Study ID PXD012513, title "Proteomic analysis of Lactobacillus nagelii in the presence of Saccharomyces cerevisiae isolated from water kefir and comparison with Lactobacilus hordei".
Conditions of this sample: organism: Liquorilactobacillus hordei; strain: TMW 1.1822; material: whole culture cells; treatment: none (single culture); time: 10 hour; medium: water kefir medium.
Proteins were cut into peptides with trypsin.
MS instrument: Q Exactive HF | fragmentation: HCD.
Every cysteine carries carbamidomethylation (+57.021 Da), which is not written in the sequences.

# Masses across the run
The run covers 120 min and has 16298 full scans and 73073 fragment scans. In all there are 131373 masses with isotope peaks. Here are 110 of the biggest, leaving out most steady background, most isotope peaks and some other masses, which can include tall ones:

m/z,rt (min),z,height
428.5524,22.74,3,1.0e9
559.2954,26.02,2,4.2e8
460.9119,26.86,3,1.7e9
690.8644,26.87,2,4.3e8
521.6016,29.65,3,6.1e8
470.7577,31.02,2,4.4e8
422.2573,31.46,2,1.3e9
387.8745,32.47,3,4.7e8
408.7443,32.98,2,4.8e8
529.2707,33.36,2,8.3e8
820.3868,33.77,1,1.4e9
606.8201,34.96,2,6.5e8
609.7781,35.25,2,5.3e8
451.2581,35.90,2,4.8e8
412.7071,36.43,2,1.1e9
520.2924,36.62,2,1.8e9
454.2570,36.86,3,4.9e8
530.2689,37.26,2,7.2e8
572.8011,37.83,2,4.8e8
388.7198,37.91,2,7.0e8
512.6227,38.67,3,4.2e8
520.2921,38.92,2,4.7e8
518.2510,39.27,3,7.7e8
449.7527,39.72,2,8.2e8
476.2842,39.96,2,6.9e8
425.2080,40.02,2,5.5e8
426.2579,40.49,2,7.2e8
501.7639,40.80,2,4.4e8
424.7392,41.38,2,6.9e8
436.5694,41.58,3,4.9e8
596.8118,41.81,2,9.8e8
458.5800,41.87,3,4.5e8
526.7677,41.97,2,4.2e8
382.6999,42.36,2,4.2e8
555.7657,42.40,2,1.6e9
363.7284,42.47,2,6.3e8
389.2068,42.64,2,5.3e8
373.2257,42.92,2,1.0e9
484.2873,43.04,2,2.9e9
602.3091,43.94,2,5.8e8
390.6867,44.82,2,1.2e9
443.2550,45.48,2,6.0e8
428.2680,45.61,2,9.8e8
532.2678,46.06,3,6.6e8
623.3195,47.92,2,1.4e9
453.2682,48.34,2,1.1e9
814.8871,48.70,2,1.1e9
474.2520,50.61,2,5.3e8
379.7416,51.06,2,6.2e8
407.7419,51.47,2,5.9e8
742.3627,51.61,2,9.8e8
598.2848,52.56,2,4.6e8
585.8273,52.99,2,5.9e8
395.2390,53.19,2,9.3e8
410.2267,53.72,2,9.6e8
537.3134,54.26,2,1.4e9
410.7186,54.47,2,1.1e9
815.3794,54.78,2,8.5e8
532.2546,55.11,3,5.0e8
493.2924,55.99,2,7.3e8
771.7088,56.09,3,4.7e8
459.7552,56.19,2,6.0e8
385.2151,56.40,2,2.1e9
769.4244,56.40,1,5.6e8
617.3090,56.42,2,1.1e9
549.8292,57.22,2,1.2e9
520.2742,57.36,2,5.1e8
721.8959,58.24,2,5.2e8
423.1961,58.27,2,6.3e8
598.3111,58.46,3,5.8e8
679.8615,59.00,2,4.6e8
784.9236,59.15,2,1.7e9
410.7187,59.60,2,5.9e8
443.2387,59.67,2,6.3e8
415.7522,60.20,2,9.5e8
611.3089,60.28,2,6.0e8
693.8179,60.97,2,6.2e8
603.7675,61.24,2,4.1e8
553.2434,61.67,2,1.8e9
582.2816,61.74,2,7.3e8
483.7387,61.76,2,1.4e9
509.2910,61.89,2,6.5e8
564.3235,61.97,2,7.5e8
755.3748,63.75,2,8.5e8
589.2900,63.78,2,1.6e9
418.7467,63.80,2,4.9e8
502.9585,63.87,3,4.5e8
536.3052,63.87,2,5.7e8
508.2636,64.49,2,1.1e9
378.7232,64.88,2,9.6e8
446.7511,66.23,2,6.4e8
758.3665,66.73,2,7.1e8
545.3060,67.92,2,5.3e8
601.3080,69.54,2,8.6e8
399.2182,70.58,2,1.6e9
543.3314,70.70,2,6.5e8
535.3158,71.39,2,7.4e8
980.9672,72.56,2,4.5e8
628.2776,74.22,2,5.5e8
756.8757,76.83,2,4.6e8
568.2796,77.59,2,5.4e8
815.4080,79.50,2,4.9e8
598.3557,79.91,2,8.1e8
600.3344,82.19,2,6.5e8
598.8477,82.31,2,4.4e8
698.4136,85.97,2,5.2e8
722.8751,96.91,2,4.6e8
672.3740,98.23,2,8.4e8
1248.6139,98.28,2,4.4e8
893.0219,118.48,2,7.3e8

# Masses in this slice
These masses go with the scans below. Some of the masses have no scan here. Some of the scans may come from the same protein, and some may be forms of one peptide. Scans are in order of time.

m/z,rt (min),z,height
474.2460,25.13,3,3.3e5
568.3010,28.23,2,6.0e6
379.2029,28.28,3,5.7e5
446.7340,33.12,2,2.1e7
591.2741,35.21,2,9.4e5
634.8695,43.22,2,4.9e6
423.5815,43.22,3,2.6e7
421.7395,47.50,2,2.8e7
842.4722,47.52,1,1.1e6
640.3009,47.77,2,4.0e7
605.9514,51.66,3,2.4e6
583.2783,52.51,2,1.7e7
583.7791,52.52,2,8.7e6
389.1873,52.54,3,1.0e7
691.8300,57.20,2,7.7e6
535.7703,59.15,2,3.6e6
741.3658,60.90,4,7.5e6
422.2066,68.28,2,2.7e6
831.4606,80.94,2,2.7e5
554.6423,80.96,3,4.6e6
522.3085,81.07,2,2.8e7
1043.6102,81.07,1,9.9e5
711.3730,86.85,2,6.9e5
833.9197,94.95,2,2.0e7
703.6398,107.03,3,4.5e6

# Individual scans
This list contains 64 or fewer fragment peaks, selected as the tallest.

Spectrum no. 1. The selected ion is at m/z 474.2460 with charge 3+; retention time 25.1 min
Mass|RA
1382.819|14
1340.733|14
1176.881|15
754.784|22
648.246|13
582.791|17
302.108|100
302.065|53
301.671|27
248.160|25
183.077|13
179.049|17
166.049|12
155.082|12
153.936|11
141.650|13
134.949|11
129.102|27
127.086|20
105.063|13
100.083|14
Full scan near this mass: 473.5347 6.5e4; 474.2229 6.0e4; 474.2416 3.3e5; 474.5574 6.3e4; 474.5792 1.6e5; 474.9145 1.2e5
Labelled peaks: none made
Match: no reliable match

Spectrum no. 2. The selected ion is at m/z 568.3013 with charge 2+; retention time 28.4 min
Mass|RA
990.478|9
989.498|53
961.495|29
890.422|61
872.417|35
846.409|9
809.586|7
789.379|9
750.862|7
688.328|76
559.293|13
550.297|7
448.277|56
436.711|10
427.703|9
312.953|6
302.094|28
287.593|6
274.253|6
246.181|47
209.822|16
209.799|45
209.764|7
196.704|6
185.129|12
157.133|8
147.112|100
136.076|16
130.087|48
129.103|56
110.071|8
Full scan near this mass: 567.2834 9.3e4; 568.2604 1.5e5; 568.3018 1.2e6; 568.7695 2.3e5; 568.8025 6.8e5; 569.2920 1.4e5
Labelled peaks:
mz,ion
147.112,y1 +K
246.181,y2 +V
448.277,y4 +TT
688.328,b6
789.379,b7 +T
890.422,b8 +T
989.498,b9 +V
129.103,y1-H2O
130.087,y1-NH3
872.417,b8-H2O
436.711,b8-H2O^2
961.495,a9
559.293,precursor-H2O^2
Match: SRSEIDTTVK
Conf.: 0.90

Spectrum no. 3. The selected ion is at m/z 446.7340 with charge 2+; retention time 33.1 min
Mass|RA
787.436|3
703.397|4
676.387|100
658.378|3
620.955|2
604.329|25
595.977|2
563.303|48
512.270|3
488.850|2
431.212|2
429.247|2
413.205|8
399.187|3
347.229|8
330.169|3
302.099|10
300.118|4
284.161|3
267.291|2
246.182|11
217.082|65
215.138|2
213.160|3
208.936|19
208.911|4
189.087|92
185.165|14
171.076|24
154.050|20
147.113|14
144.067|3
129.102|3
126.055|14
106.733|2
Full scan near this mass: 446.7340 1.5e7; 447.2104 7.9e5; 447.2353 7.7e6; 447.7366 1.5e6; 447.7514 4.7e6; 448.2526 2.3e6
Labelled peaks:
mz,ion
147.113,y1 +K
246.182,y2 +V
347.229,y3 +T
563.303,y5 +DT
676.387,y6 +I
217.082,b2 +SE
330.169,b3 +I
129.102,y1-H2O
658.378,y6-H2O
189.087,a2
431.212,internal IDTT
Match: SEIDTTVK
Conf.: 0.80
Also possible: none of these (0.20)

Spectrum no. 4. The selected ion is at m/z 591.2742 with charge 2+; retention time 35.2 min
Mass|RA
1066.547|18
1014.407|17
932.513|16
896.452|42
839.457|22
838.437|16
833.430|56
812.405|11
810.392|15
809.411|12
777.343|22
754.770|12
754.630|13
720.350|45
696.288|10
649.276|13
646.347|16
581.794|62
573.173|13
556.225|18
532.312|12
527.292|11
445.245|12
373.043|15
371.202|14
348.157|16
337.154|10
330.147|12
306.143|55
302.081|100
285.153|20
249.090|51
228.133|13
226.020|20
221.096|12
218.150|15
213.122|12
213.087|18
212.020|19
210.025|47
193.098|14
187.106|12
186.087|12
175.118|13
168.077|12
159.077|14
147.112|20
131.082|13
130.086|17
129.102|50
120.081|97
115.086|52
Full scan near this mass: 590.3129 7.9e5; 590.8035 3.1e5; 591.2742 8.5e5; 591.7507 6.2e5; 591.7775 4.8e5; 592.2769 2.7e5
Labelled peaks:
mz,ion
147.112,y1 +K
371.202,y3 +HS
649.276,y5 +M(+15.99)M
159.077,b2 +TG
306.143,b3 +F
129.102,y1-H2O
130.086,y1-NH3
812.405,y7-CH4SO
131.082,a2
120.081,immonium F
Match: TGFVQM(+15.99)MHSK
Conf.: 0.60
Also possible: TGFVQMM(+15.99)HSK (0.35)

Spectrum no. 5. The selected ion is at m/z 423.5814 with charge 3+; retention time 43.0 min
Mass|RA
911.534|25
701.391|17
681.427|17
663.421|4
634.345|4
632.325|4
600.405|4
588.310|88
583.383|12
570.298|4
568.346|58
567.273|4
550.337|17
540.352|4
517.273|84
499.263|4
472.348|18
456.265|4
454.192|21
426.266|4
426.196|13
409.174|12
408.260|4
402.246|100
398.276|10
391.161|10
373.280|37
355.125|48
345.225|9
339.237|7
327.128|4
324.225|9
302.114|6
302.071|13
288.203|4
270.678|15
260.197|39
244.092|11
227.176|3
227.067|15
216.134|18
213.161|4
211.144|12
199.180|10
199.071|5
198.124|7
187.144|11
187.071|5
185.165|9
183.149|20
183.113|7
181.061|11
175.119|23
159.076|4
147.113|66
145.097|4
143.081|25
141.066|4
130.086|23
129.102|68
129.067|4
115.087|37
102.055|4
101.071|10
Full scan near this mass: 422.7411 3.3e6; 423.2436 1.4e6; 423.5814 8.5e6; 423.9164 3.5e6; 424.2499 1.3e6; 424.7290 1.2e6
Labelled peaks:
mz,ion
175.119,y1 +R
288.203,y2 +I
345.225,y3 +G
402.246,y4 +G
517.273,y5 +D
588.310,y6 +A
701.391,y7 +I
911.534,y9 +PI
456.265,y9^2
143.081,b2 +AA
568.346,b6
681.427,b7 +I
499.263,y5-H2O
570.298,y6-H2O
550.337,b6-H2O
663.421,b7-H2O
115.087,a2
540.352,a6
141.066,internal AS-H2O
159.076,internal AS
183.149,internal PI-CO
187.071,internal AD
198.124,internal SK-H2O
199.180,internal II-CO
211.144,internal PI
216.134,internal SK
227.176,internal II
244.092,internal ADG
324.225,internal PII
339.237,internal KPI
Match: AASKPIIADGGIR
Conf.: 0.99

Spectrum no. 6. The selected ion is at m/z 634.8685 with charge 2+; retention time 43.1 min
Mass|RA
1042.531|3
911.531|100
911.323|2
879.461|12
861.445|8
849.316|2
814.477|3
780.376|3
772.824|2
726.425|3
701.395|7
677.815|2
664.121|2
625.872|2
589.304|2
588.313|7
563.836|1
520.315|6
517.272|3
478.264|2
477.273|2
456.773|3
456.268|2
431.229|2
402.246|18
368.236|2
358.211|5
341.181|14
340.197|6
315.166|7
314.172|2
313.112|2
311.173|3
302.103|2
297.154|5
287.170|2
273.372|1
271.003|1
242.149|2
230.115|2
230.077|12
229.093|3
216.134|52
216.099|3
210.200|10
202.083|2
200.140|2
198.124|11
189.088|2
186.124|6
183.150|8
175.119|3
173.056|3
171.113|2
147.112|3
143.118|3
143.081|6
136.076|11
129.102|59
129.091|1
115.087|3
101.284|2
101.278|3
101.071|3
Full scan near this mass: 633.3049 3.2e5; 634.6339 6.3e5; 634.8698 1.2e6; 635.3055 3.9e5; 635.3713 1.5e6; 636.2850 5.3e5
Same neutral mass as scan 5, at another charge and at about the same time. Shared peaks include scan 5's b2, y1, y4, y5, y6, y7, y9 and y9^2.
Labelled peaks:
mz,ion
175.119,y1 +R
402.246,y4 +GGI
517.272,y5 +D
588.313,y6 +A
701.395,y7 +I
814.477,y8 +I
911.531,y9 +P
456.268,y9^2
520.315,y10^2 +K
563.836,y11^2 +S
143.081,b2 +AA
230.115,b3 +S
358.211,b4 +K
340.197,b4-H2O
341.181,b4-NH3
115.087,a2
143.118,internal GI-CO
171.113,internal GI
173.056,internal DG
198.124,internal SK-H2O
216.134,internal SK
230.077,internal DGG
287.170,internal ASK
456.773,y9^2 isotope
Match: AASKPIIADGGIR
Conf.: 0.99

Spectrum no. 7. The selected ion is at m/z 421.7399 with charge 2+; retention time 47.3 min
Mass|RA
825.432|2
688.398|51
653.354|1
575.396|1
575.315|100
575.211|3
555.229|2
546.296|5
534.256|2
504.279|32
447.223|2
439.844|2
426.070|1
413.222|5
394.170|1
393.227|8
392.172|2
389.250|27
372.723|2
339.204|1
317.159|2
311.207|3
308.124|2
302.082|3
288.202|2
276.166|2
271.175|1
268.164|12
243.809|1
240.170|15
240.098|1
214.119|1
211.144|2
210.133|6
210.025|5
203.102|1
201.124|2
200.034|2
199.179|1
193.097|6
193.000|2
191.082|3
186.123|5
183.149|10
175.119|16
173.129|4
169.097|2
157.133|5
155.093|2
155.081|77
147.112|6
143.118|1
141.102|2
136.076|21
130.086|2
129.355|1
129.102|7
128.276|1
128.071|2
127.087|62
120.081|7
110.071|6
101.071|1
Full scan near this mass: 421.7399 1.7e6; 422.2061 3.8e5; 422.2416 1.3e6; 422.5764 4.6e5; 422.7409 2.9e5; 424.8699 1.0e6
Labelled peaks:
mz,ion
175.119,y1 +R
288.202,y2 +L
389.250,y3 +T
504.279,y4 +D
575.315,y5 +A
688.398,y6 +I
393.227,y7^2 +P
155.081,b2 +GP
268.164,b3 +I
339.204,b4 +A
271.175,y2-NH3
127.087,a2
240.170,a3
311.207,a4
413.222,precursor-NH3^2
183.149,internal PI-CO
211.144,internal PI
Match: GPIADTLR
Conf.: 0.99

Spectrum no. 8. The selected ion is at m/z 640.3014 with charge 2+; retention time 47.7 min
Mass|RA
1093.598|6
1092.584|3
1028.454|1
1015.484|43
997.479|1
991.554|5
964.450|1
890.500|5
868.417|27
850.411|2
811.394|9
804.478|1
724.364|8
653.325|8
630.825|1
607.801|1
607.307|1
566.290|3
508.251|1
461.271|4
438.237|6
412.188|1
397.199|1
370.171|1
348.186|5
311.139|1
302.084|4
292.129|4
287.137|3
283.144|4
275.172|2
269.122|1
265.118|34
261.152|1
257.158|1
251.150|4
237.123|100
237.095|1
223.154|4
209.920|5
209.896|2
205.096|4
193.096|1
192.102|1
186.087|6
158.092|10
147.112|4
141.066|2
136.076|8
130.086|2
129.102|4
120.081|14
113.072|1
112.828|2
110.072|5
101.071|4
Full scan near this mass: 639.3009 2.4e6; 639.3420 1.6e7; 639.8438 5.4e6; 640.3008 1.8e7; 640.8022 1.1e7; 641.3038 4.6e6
Labelled peaks:
mz,ion
147.112,y1 +K
275.172,y2 +Q
438.237,y3 +Y
566.290,y4 +Q
653.325,y5 +S
724.364,y6 +A
811.394,y7 +S
868.417,y8 +G
1015.484,y9 +F
508.251,y9^2
265.118,b2 +TY
412.188,b3 +F
129.102,y1-H2O
130.086,y1-NH3
397.199,y7-H2O^2
850.411,y8-H2O
997.479,y9-H2O
237.123,a2
205.096,internal FG
269.122,internal ASQ-H2O
283.144,internal YF-CO
287.137,internal ASQ
292.129,internal QY
311.139,internal YF
101.071,immonium Q
120.081,immonium F
136.076,immonium Y
Match: TYFGSASQYQK
Conf.: 0.99

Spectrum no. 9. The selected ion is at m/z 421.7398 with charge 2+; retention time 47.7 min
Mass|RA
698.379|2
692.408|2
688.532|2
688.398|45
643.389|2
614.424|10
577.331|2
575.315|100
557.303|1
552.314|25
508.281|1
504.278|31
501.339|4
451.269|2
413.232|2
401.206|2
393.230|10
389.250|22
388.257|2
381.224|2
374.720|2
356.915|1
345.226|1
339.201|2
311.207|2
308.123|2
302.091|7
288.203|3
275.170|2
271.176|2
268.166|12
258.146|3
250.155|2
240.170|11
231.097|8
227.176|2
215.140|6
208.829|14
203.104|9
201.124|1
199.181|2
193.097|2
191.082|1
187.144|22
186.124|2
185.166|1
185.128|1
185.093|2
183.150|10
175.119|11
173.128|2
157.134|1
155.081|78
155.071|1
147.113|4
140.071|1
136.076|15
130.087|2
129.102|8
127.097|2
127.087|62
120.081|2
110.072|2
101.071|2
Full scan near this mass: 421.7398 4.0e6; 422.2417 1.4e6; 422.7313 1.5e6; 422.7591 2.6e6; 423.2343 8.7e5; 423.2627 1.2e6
Same precursor as scan 7 and at about the same time. Shared peaks include scan 7's b4, y1, y2, y3, y4, y5, y6 and y7^2.
Labelled peaks:
mz,ion
175.119,y1 +R
288.203,y2 +L
389.250,y3 +T
504.278,y4 +D
575.315,y5 +A
688.398,y6 +I
393.230,y7^2 +P
155.081,b2 +GP
268.166,b3 +I
339.201,b4 +A
271.176,y2-NH3
557.303,y5-H2O
250.155,b3-H2O
127.087,a2
240.170,a3
311.207,a4
413.232,precursor-NH3^2
157.134,internal IA-CO
185.128,internal IA
187.144,internal TL-CO
215.140,internal TL
401.206,internal IADT
Match: GPIADTLR
Conf.: 0.99

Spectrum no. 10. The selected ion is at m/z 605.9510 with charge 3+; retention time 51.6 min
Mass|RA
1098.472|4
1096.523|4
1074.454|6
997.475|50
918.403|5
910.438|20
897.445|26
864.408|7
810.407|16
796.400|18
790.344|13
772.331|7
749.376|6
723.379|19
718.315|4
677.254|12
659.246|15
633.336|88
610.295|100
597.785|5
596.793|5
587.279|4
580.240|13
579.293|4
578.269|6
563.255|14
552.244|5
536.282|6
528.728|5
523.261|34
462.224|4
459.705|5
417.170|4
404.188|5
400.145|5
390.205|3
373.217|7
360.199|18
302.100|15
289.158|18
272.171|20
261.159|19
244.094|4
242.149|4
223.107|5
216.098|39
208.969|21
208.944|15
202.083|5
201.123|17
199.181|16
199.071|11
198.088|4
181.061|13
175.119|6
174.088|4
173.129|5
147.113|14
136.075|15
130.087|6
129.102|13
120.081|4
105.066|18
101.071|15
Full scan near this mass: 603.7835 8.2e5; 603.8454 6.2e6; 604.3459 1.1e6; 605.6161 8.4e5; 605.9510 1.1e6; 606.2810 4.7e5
Labelled peaks:
mz,ion
175.119,y1 +R
289.158,y3 +GG
360.199,y4 +A
523.261,y5 +Y
610.295,y6 +S
723.379,y7 +I
810.407,y8 +S
897.445,y9 +S
677.254,b5
790.344,b6 +L
918.403,b7 +Q
459.705,b7^2
659.246,b5-H2O
772.331,b6-H2O
1074.454,b9-H2O
101.071,immonium Q
136.075,immonium Y
Match: EM(+15.99)REDLQSSISYAGGR via the M+1 peak
Conf.: 0.99

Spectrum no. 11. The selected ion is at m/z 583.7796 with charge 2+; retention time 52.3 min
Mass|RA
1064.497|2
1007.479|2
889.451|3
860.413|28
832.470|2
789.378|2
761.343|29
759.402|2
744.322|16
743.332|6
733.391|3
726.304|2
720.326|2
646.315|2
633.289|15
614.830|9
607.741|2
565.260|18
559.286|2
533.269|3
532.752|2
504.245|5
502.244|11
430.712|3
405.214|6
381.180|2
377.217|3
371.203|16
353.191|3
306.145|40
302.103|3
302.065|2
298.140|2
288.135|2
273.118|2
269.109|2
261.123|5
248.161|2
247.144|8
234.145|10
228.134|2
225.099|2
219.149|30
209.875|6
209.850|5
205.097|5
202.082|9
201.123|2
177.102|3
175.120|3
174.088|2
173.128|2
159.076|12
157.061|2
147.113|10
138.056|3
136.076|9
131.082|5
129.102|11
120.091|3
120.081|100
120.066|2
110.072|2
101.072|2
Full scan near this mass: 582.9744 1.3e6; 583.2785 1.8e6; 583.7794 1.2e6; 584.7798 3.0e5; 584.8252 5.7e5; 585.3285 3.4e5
Labelled peaks:
mz,ion
147.113,y1 +K
234.145,y2 +S
371.203,y3 +H
502.244,y4 +M
633.289,y5 +M
761.343,y6 +Q
381.180,y6^2
860.413,y7 +V
430.712,y7^2
1007.479,y8 +F
504.245,y8^2
1064.497,y9 +G
532.752,y9^2
159.076,b2 +TG
306.145,b3 +F
405.214,b4 +V
533.269,b5 +Q
129.102,y1-H2O
353.191,y3-H2O
743.332,y6-H2O
744.322,y6-NH3
288.135,b3-H2O
131.082,a2
377.217,a4
177.102,internal GF-CO
205.097,internal GF
219.149,internal FV-CO
225.099,internal HS
228.134,internal VQ
247.144,internal FV
269.109,internal MH
101.072,immonium Q
110.072,immonium H
120.081,immonium F
Match: TGFVQMMHSK via the M+1 peak
Conf.: 0.99

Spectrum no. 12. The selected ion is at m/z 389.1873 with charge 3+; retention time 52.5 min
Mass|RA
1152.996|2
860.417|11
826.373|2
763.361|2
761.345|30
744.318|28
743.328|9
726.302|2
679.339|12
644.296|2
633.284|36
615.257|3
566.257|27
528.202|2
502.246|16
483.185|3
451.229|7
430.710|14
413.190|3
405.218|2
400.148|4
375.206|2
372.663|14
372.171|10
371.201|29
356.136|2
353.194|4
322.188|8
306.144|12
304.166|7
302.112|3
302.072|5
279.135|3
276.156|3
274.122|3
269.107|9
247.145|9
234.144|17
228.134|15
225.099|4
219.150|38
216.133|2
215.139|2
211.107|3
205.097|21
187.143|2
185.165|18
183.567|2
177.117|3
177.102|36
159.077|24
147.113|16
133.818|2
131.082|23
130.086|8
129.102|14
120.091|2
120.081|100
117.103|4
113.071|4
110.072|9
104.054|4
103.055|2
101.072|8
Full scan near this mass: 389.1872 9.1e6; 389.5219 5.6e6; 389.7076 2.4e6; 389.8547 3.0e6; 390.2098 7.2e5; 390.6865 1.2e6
Labelled peaks:
mz,ion
147.113,y1 +K
234.144,y2 +S
371.201,y3 +H
502.246,y4 +M
633.284,y5 +M
761.345,y6 +Q
860.417,y7 +V
430.710,y7^2
159.077,b2 +TG
306.144,b3 +F
405.218,b4 +V
129.102,y1-H2O
130.086,y1-NH3
216.133,y2-H2O
353.194,y3-H2O
177.102,y3-H2O^2
743.328,y6-H2O
744.318,y6-NH3
372.171,y6-H2O^2
372.663,y6-NH3^2
131.082,a2
205.097,internal GF
219.150,internal FV-CO
225.099,internal HS
228.134,internal VQ
247.145,internal FV
269.107,internal MH
304.166,internal GFV
356.136,internal MHS
375.206,internal FVQ
400.148,internal MMH
101.072,immonium Q
104.054,immonium M
110.072,immonium H
120.081,immonium F
Match: TGFVQMMHSK
Conf.: 0.99

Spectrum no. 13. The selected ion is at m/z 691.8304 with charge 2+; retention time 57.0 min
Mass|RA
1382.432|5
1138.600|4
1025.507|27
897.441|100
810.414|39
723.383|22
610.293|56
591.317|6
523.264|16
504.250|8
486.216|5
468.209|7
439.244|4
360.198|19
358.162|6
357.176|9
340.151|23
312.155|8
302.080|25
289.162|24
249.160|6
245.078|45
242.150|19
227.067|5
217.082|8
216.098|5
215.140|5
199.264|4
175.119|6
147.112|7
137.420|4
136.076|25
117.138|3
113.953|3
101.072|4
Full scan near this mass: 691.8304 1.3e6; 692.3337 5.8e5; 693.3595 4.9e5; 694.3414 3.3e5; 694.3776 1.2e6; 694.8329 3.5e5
Labelled peaks:
mz,ion
175.119,y1 +R
289.162,y3 +GG
360.198,y4 +A
523.264,y5 +Y
610.293,y6 +S
723.383,y7 +I
810.414,y8 +S
897.441,y9 +S
1025.507,y10 +Q
1138.600,y11 +L
245.078,b2 +ED
358.162,b3 +L
486.216,b4 +Q
504.250,y10-H2O^2
227.067,b2-H2O
340.151,b3-H2O
468.209,b4-H2O
217.082,a2
216.098,internal QS
242.150,internal LQ
357.176,internal DLQ
101.072,immonium Q
136.076,immonium Y
Match: EDLQSSISYAGGR
Conf.: 0.99

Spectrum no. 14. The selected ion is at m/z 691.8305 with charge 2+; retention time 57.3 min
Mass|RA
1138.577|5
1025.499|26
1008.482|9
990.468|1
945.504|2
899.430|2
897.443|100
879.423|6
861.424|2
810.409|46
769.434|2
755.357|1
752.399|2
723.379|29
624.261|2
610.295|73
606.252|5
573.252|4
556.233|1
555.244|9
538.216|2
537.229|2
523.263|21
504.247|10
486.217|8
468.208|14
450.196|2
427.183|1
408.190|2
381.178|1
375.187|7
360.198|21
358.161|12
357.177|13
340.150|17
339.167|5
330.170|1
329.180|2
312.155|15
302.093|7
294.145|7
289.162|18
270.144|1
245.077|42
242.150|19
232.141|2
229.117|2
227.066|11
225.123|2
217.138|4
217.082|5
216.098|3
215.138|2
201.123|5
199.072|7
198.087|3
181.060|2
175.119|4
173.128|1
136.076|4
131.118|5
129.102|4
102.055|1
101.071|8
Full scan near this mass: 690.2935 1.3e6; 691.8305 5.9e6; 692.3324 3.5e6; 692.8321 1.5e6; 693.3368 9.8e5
Same precursor as scan 13 and at about the same time. Shared peaks include scan 13's y4, y5, y6, y7, y8, y9, y10 and y11.
Labelled peaks:
mz,ion
175.119,y1 +R
232.141,y2 +G
289.162,y3 +G
360.198,y4 +A
523.263,y5 +Y
610.295,y6 +S
723.379,y7 +I
810.409,y8 +S
897.443,y9 +S
1025.499,y10 +Q
1138.577,y11 +L
245.077,b2 +ED
358.161,b3 +L
486.217,b4 +Q
573.252,b5 +S
1008.482,y10-NH3
504.247,y10-H2O^2
227.066,b2-H2O
340.150,b3-H2O
468.208,b4-H2O
555.244,b5-H2O
755.357,b7-H2O
102.055,a1
217.082,a2
330.170,a3
173.128,internal SI-CO
198.087,internal QS-H2O
201.123,internal SI
216.098,internal QS
229.117,internal DL
242.150,internal LQ
329.180,internal LQS
357.177,internal DLQ
375.187,internal SSIS
101.071,immonium Q
136.076,immonium Y
Match: EDLQSSISYAGGR
Conf.: 0.99

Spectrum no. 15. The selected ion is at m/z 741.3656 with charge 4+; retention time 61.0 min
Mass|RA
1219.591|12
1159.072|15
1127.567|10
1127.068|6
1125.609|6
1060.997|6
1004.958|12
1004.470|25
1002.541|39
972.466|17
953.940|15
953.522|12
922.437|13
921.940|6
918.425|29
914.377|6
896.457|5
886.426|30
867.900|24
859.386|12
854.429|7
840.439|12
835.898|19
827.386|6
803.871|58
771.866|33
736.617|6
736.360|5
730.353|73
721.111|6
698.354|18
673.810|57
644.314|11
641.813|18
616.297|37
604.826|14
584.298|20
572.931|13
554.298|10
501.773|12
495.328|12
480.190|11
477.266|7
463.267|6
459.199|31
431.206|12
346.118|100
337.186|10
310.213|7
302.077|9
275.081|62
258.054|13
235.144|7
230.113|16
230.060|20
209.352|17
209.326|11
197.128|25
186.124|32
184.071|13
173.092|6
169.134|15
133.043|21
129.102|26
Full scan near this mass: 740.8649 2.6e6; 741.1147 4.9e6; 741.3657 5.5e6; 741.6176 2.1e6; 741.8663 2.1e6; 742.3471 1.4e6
Labelled peaks: none made
Match: unidentified

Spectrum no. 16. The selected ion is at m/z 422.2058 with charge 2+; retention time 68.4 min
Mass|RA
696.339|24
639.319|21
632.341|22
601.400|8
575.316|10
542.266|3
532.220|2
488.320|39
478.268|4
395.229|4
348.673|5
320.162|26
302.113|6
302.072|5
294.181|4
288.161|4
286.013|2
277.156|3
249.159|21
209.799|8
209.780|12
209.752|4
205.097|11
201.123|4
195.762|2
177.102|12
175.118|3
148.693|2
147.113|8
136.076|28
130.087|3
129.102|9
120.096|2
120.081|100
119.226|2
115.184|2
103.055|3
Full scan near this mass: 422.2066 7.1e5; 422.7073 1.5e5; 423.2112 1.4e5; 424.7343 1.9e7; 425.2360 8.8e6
Labelled peaks:
mz,ion
147.113,y1 +K
294.181,y2 +F
395.229,y3 +T
542.266,y4 +M(+15.99)
639.319,y5 +P
320.162,y5^2
696.339,y6 +G
348.673,y6^2
205.097,b2 +FG
129.102,y1-H2O
130.087,y1-NH3
277.156,y2-NH3
478.268,y4-CH4SO
575.316,y5-CH4SO
288.161,y5-CH4SO^2
632.341,y6-CH4SO
532.220,b5-H2O
177.102,a2
120.081,immonium F
Match: FGPM(+15.99)TFK
Conf.: 0.99

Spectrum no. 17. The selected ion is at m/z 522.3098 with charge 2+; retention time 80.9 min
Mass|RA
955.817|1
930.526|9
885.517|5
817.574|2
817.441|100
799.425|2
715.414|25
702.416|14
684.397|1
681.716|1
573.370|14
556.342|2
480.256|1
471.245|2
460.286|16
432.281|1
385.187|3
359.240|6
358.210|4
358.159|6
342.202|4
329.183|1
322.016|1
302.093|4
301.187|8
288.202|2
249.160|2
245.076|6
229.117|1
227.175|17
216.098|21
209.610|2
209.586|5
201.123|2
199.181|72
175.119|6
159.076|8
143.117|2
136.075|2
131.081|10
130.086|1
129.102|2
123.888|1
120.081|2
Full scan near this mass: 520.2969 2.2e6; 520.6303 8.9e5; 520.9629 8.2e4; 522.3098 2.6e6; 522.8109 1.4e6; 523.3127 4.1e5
Labelled peaks:
mz,ion
175.119,y1 +R
288.202,y2 +L
359.240,y3 +A
460.286,y4 +T
573.370,y5 +L
702.416,y6 +E
817.441,y7 +D
930.526,y8 +I
227.175,b2 +LI
342.202,b3 +D
471.245,b4 +E
556.342,y5-NH3
684.397,y6-H2O
799.425,y7-H2O
199.181,a2
201.123,internal ID-CO
229.117,internal ID
245.076,internal DE
358.159,internal IDE
Match: LIDELTALR
Conf.: 0.99

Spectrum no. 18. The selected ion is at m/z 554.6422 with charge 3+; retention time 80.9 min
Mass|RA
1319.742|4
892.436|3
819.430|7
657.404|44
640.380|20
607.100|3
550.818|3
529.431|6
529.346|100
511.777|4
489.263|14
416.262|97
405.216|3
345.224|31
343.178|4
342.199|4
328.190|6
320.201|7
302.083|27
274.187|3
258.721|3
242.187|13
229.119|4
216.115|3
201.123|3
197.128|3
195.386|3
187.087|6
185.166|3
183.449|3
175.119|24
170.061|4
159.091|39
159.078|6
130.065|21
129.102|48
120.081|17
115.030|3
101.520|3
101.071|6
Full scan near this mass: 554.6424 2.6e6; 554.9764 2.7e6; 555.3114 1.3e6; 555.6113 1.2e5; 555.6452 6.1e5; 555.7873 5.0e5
Labelled peaks:
mz,ion
175.119,y1 +R
274.187,y2 +V
345.224,y3 +A
416.262,y4 +A
529.346,y5 +L
657.404,y6 +Q
242.187,b2 +LK
819.430,b9
640.380,y6-NH3
159.078,internal TG
101.071,immonium Q
120.081,immonium F
159.091,immonium W
Match: LKTGFGTGGWQLAAVR
Conf.: 0.99

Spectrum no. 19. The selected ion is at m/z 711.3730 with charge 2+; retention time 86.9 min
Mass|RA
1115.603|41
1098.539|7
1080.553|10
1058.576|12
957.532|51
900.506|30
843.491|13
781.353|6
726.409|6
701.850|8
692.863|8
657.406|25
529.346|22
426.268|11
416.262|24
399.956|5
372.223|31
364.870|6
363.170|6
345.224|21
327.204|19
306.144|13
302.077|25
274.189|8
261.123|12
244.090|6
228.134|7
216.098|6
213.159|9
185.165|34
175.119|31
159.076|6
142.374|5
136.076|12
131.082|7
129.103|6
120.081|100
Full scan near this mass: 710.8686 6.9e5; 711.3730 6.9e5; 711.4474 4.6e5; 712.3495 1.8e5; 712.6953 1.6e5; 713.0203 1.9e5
Labelled peaks:
mz,ion
175.119,y1 +R
274.189,y2 +V
345.224,y3 +A
416.262,y4 +A
529.346,y5 +L
657.406,y6 +Q
843.491,y7 +W
900.506,y8 +G
957.532,y9 +G
1058.576,y10 +T
1115.603,y11 +G
159.076,b2 +TG
306.144,b3 +F
363.170,b4 +G
131.082,a2
216.098,internal GTG
120.081,immonium F
Match: TGFGTGGWQLAAVR via the M+1 peak
Conf.: 0.99

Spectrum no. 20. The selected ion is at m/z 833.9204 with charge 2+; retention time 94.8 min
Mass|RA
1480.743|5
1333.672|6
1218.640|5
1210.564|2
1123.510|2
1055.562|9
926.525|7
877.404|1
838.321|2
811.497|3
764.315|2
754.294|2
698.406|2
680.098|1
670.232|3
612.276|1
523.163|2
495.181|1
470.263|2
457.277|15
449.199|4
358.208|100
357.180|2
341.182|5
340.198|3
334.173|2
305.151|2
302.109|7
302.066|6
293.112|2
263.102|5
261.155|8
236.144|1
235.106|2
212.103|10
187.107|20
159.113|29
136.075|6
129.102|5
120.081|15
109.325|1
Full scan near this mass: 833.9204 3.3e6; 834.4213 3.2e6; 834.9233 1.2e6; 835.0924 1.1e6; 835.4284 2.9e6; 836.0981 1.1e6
Labelled peaks:
mz,ion
261.155,y2 +NK
358.208,y3 +P
457.277,y4 +V
698.406,y6 +QL
811.497,y7 +I
926.525,y8 +D
1055.562,y9 +E
1218.640,y10 +Y
1333.672,y11 +D
1480.743,y12 +F
187.107,b2 +SV
334.173,b3 +F
449.199,b4 +D
612.276,b5 +Y
1210.564,b10
129.102,y1-H2O
340.198,y3-H2O
341.182,y3-NH3
838.321,b7-H2O
159.113,a2
212.103,internal PN
235.106,internal FD-CO
263.102,internal FD
293.112,internal YE
470.263,internal DIQL
523.163,internal DYED
120.081,immonium F
136.075,immonium Y
Match: SVFDYEDIQLVPNK
Conf.: 0.99

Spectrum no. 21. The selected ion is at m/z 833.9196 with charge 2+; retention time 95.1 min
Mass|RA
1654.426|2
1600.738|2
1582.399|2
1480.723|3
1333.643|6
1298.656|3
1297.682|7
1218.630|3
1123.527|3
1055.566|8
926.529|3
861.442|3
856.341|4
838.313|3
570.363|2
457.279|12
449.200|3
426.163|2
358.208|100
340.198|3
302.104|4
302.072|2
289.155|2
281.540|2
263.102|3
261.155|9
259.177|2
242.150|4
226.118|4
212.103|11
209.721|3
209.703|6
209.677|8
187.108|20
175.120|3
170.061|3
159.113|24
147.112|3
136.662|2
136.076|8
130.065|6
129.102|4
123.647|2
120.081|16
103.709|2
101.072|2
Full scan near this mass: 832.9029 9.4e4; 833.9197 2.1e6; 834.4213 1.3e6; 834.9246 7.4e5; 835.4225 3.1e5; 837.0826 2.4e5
Same precursor as scan 20 and at about the same time. The peaks in common include scan 20's y2, y3, y4, y8, y9, y10, y11 and y12.
Labelled peaks:
mz,ion
147.112,y1 +K
261.155,y2 +N
358.208,y3 +P
457.279,y4 +V
570.363,y5 +L
926.529,y8 +DIQ
1055.566,y9 +E
1218.630,y10 +Y
1333.643,y11 +D
1480.723,y12 +F
187.108,b2 +SV
449.200,b4 +FD
856.341,b7 +YED
129.102,y1-H2O
340.198,y3-H2O
838.313,b7-H2O
159.113,a2
212.103,internal PN
242.150,internal IQ
263.102,internal FD
426.163,internal FDY
101.072,immonium Q
120.081,immonium F
136.076,immonium Y
Match: SVFDYEDIQLVPNK
Conf.: 0.99

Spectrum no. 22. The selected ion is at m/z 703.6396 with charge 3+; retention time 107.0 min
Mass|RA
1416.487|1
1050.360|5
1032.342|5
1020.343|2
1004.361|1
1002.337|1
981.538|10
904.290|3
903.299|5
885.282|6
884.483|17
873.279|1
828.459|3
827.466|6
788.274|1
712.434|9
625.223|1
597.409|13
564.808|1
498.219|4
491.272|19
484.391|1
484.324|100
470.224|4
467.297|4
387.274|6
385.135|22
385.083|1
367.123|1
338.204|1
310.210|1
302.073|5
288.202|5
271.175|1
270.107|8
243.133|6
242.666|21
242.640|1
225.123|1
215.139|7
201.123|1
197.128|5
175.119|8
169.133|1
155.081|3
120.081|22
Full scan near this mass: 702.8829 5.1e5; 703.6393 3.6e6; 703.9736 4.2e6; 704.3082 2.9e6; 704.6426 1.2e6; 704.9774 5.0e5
Labelled peaks: none made
Match: no confident match

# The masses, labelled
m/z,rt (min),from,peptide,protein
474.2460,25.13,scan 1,not assigned,-
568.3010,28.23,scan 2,SRSEIDTTVK,guaC
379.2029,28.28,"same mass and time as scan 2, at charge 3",SRSEIDTTVK,guaC
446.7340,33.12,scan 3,SEIDTTVK (uncertain),"guaC, if the peptide is right"
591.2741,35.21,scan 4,TGFVQM(+15.99)MHSK (site uncertain),guaC
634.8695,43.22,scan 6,AASKPIIADGGIR,guaC
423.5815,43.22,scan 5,AASKPIIADGGIR,guaC
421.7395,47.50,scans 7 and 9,GPIADTLR,guaC
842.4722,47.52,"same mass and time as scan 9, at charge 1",GPIADTLR,guaC
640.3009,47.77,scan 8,TYFGSASQYQK,guaC
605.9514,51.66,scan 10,EM(+15.99)REDLQSSISYAGGR via the M+1 peak,guaC
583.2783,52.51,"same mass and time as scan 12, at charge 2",TGFVQMMHSK,guaC
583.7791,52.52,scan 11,TGFVQMMHSK via the M+1 peak,guaC
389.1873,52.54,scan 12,TGFVQMMHSK,guaC
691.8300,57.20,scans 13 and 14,EDLQSSISYAGGR,guaC
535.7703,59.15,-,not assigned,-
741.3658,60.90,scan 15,not assigned,-
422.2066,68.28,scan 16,FGPM(+15.99)TFK,guaC
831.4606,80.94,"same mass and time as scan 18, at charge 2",LKTGFGTGGWQLAAVR,guaC
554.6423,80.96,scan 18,LKTGFGTGGWQLAAVR,guaC
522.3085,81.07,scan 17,LIDELTALR,guaC
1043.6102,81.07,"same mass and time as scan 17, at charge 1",LIDELTALR,guaC
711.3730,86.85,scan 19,TGFGTGGWQLAAVR via the M+1 peak,guaC
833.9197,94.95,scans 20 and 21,SVFDYEDIQLVPNK,guaC
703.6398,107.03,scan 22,not assigned,-

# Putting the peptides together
- Scans 2, 4, 5, 6, 7, 8, 9, 10, 11, 12, 13, 14, 16, 17, 18, 19, 20 and 21: 12 peptides of GMP reductase (guaC, A0A3Q8CLI5, Liquorilactobacillus hordei). These scans cover residues 2-15, 20-36, 74-83, 100-108, 178-193, 198-210, 252-262 and 279-302 of its 325 residues. Scan 3 may belong here too.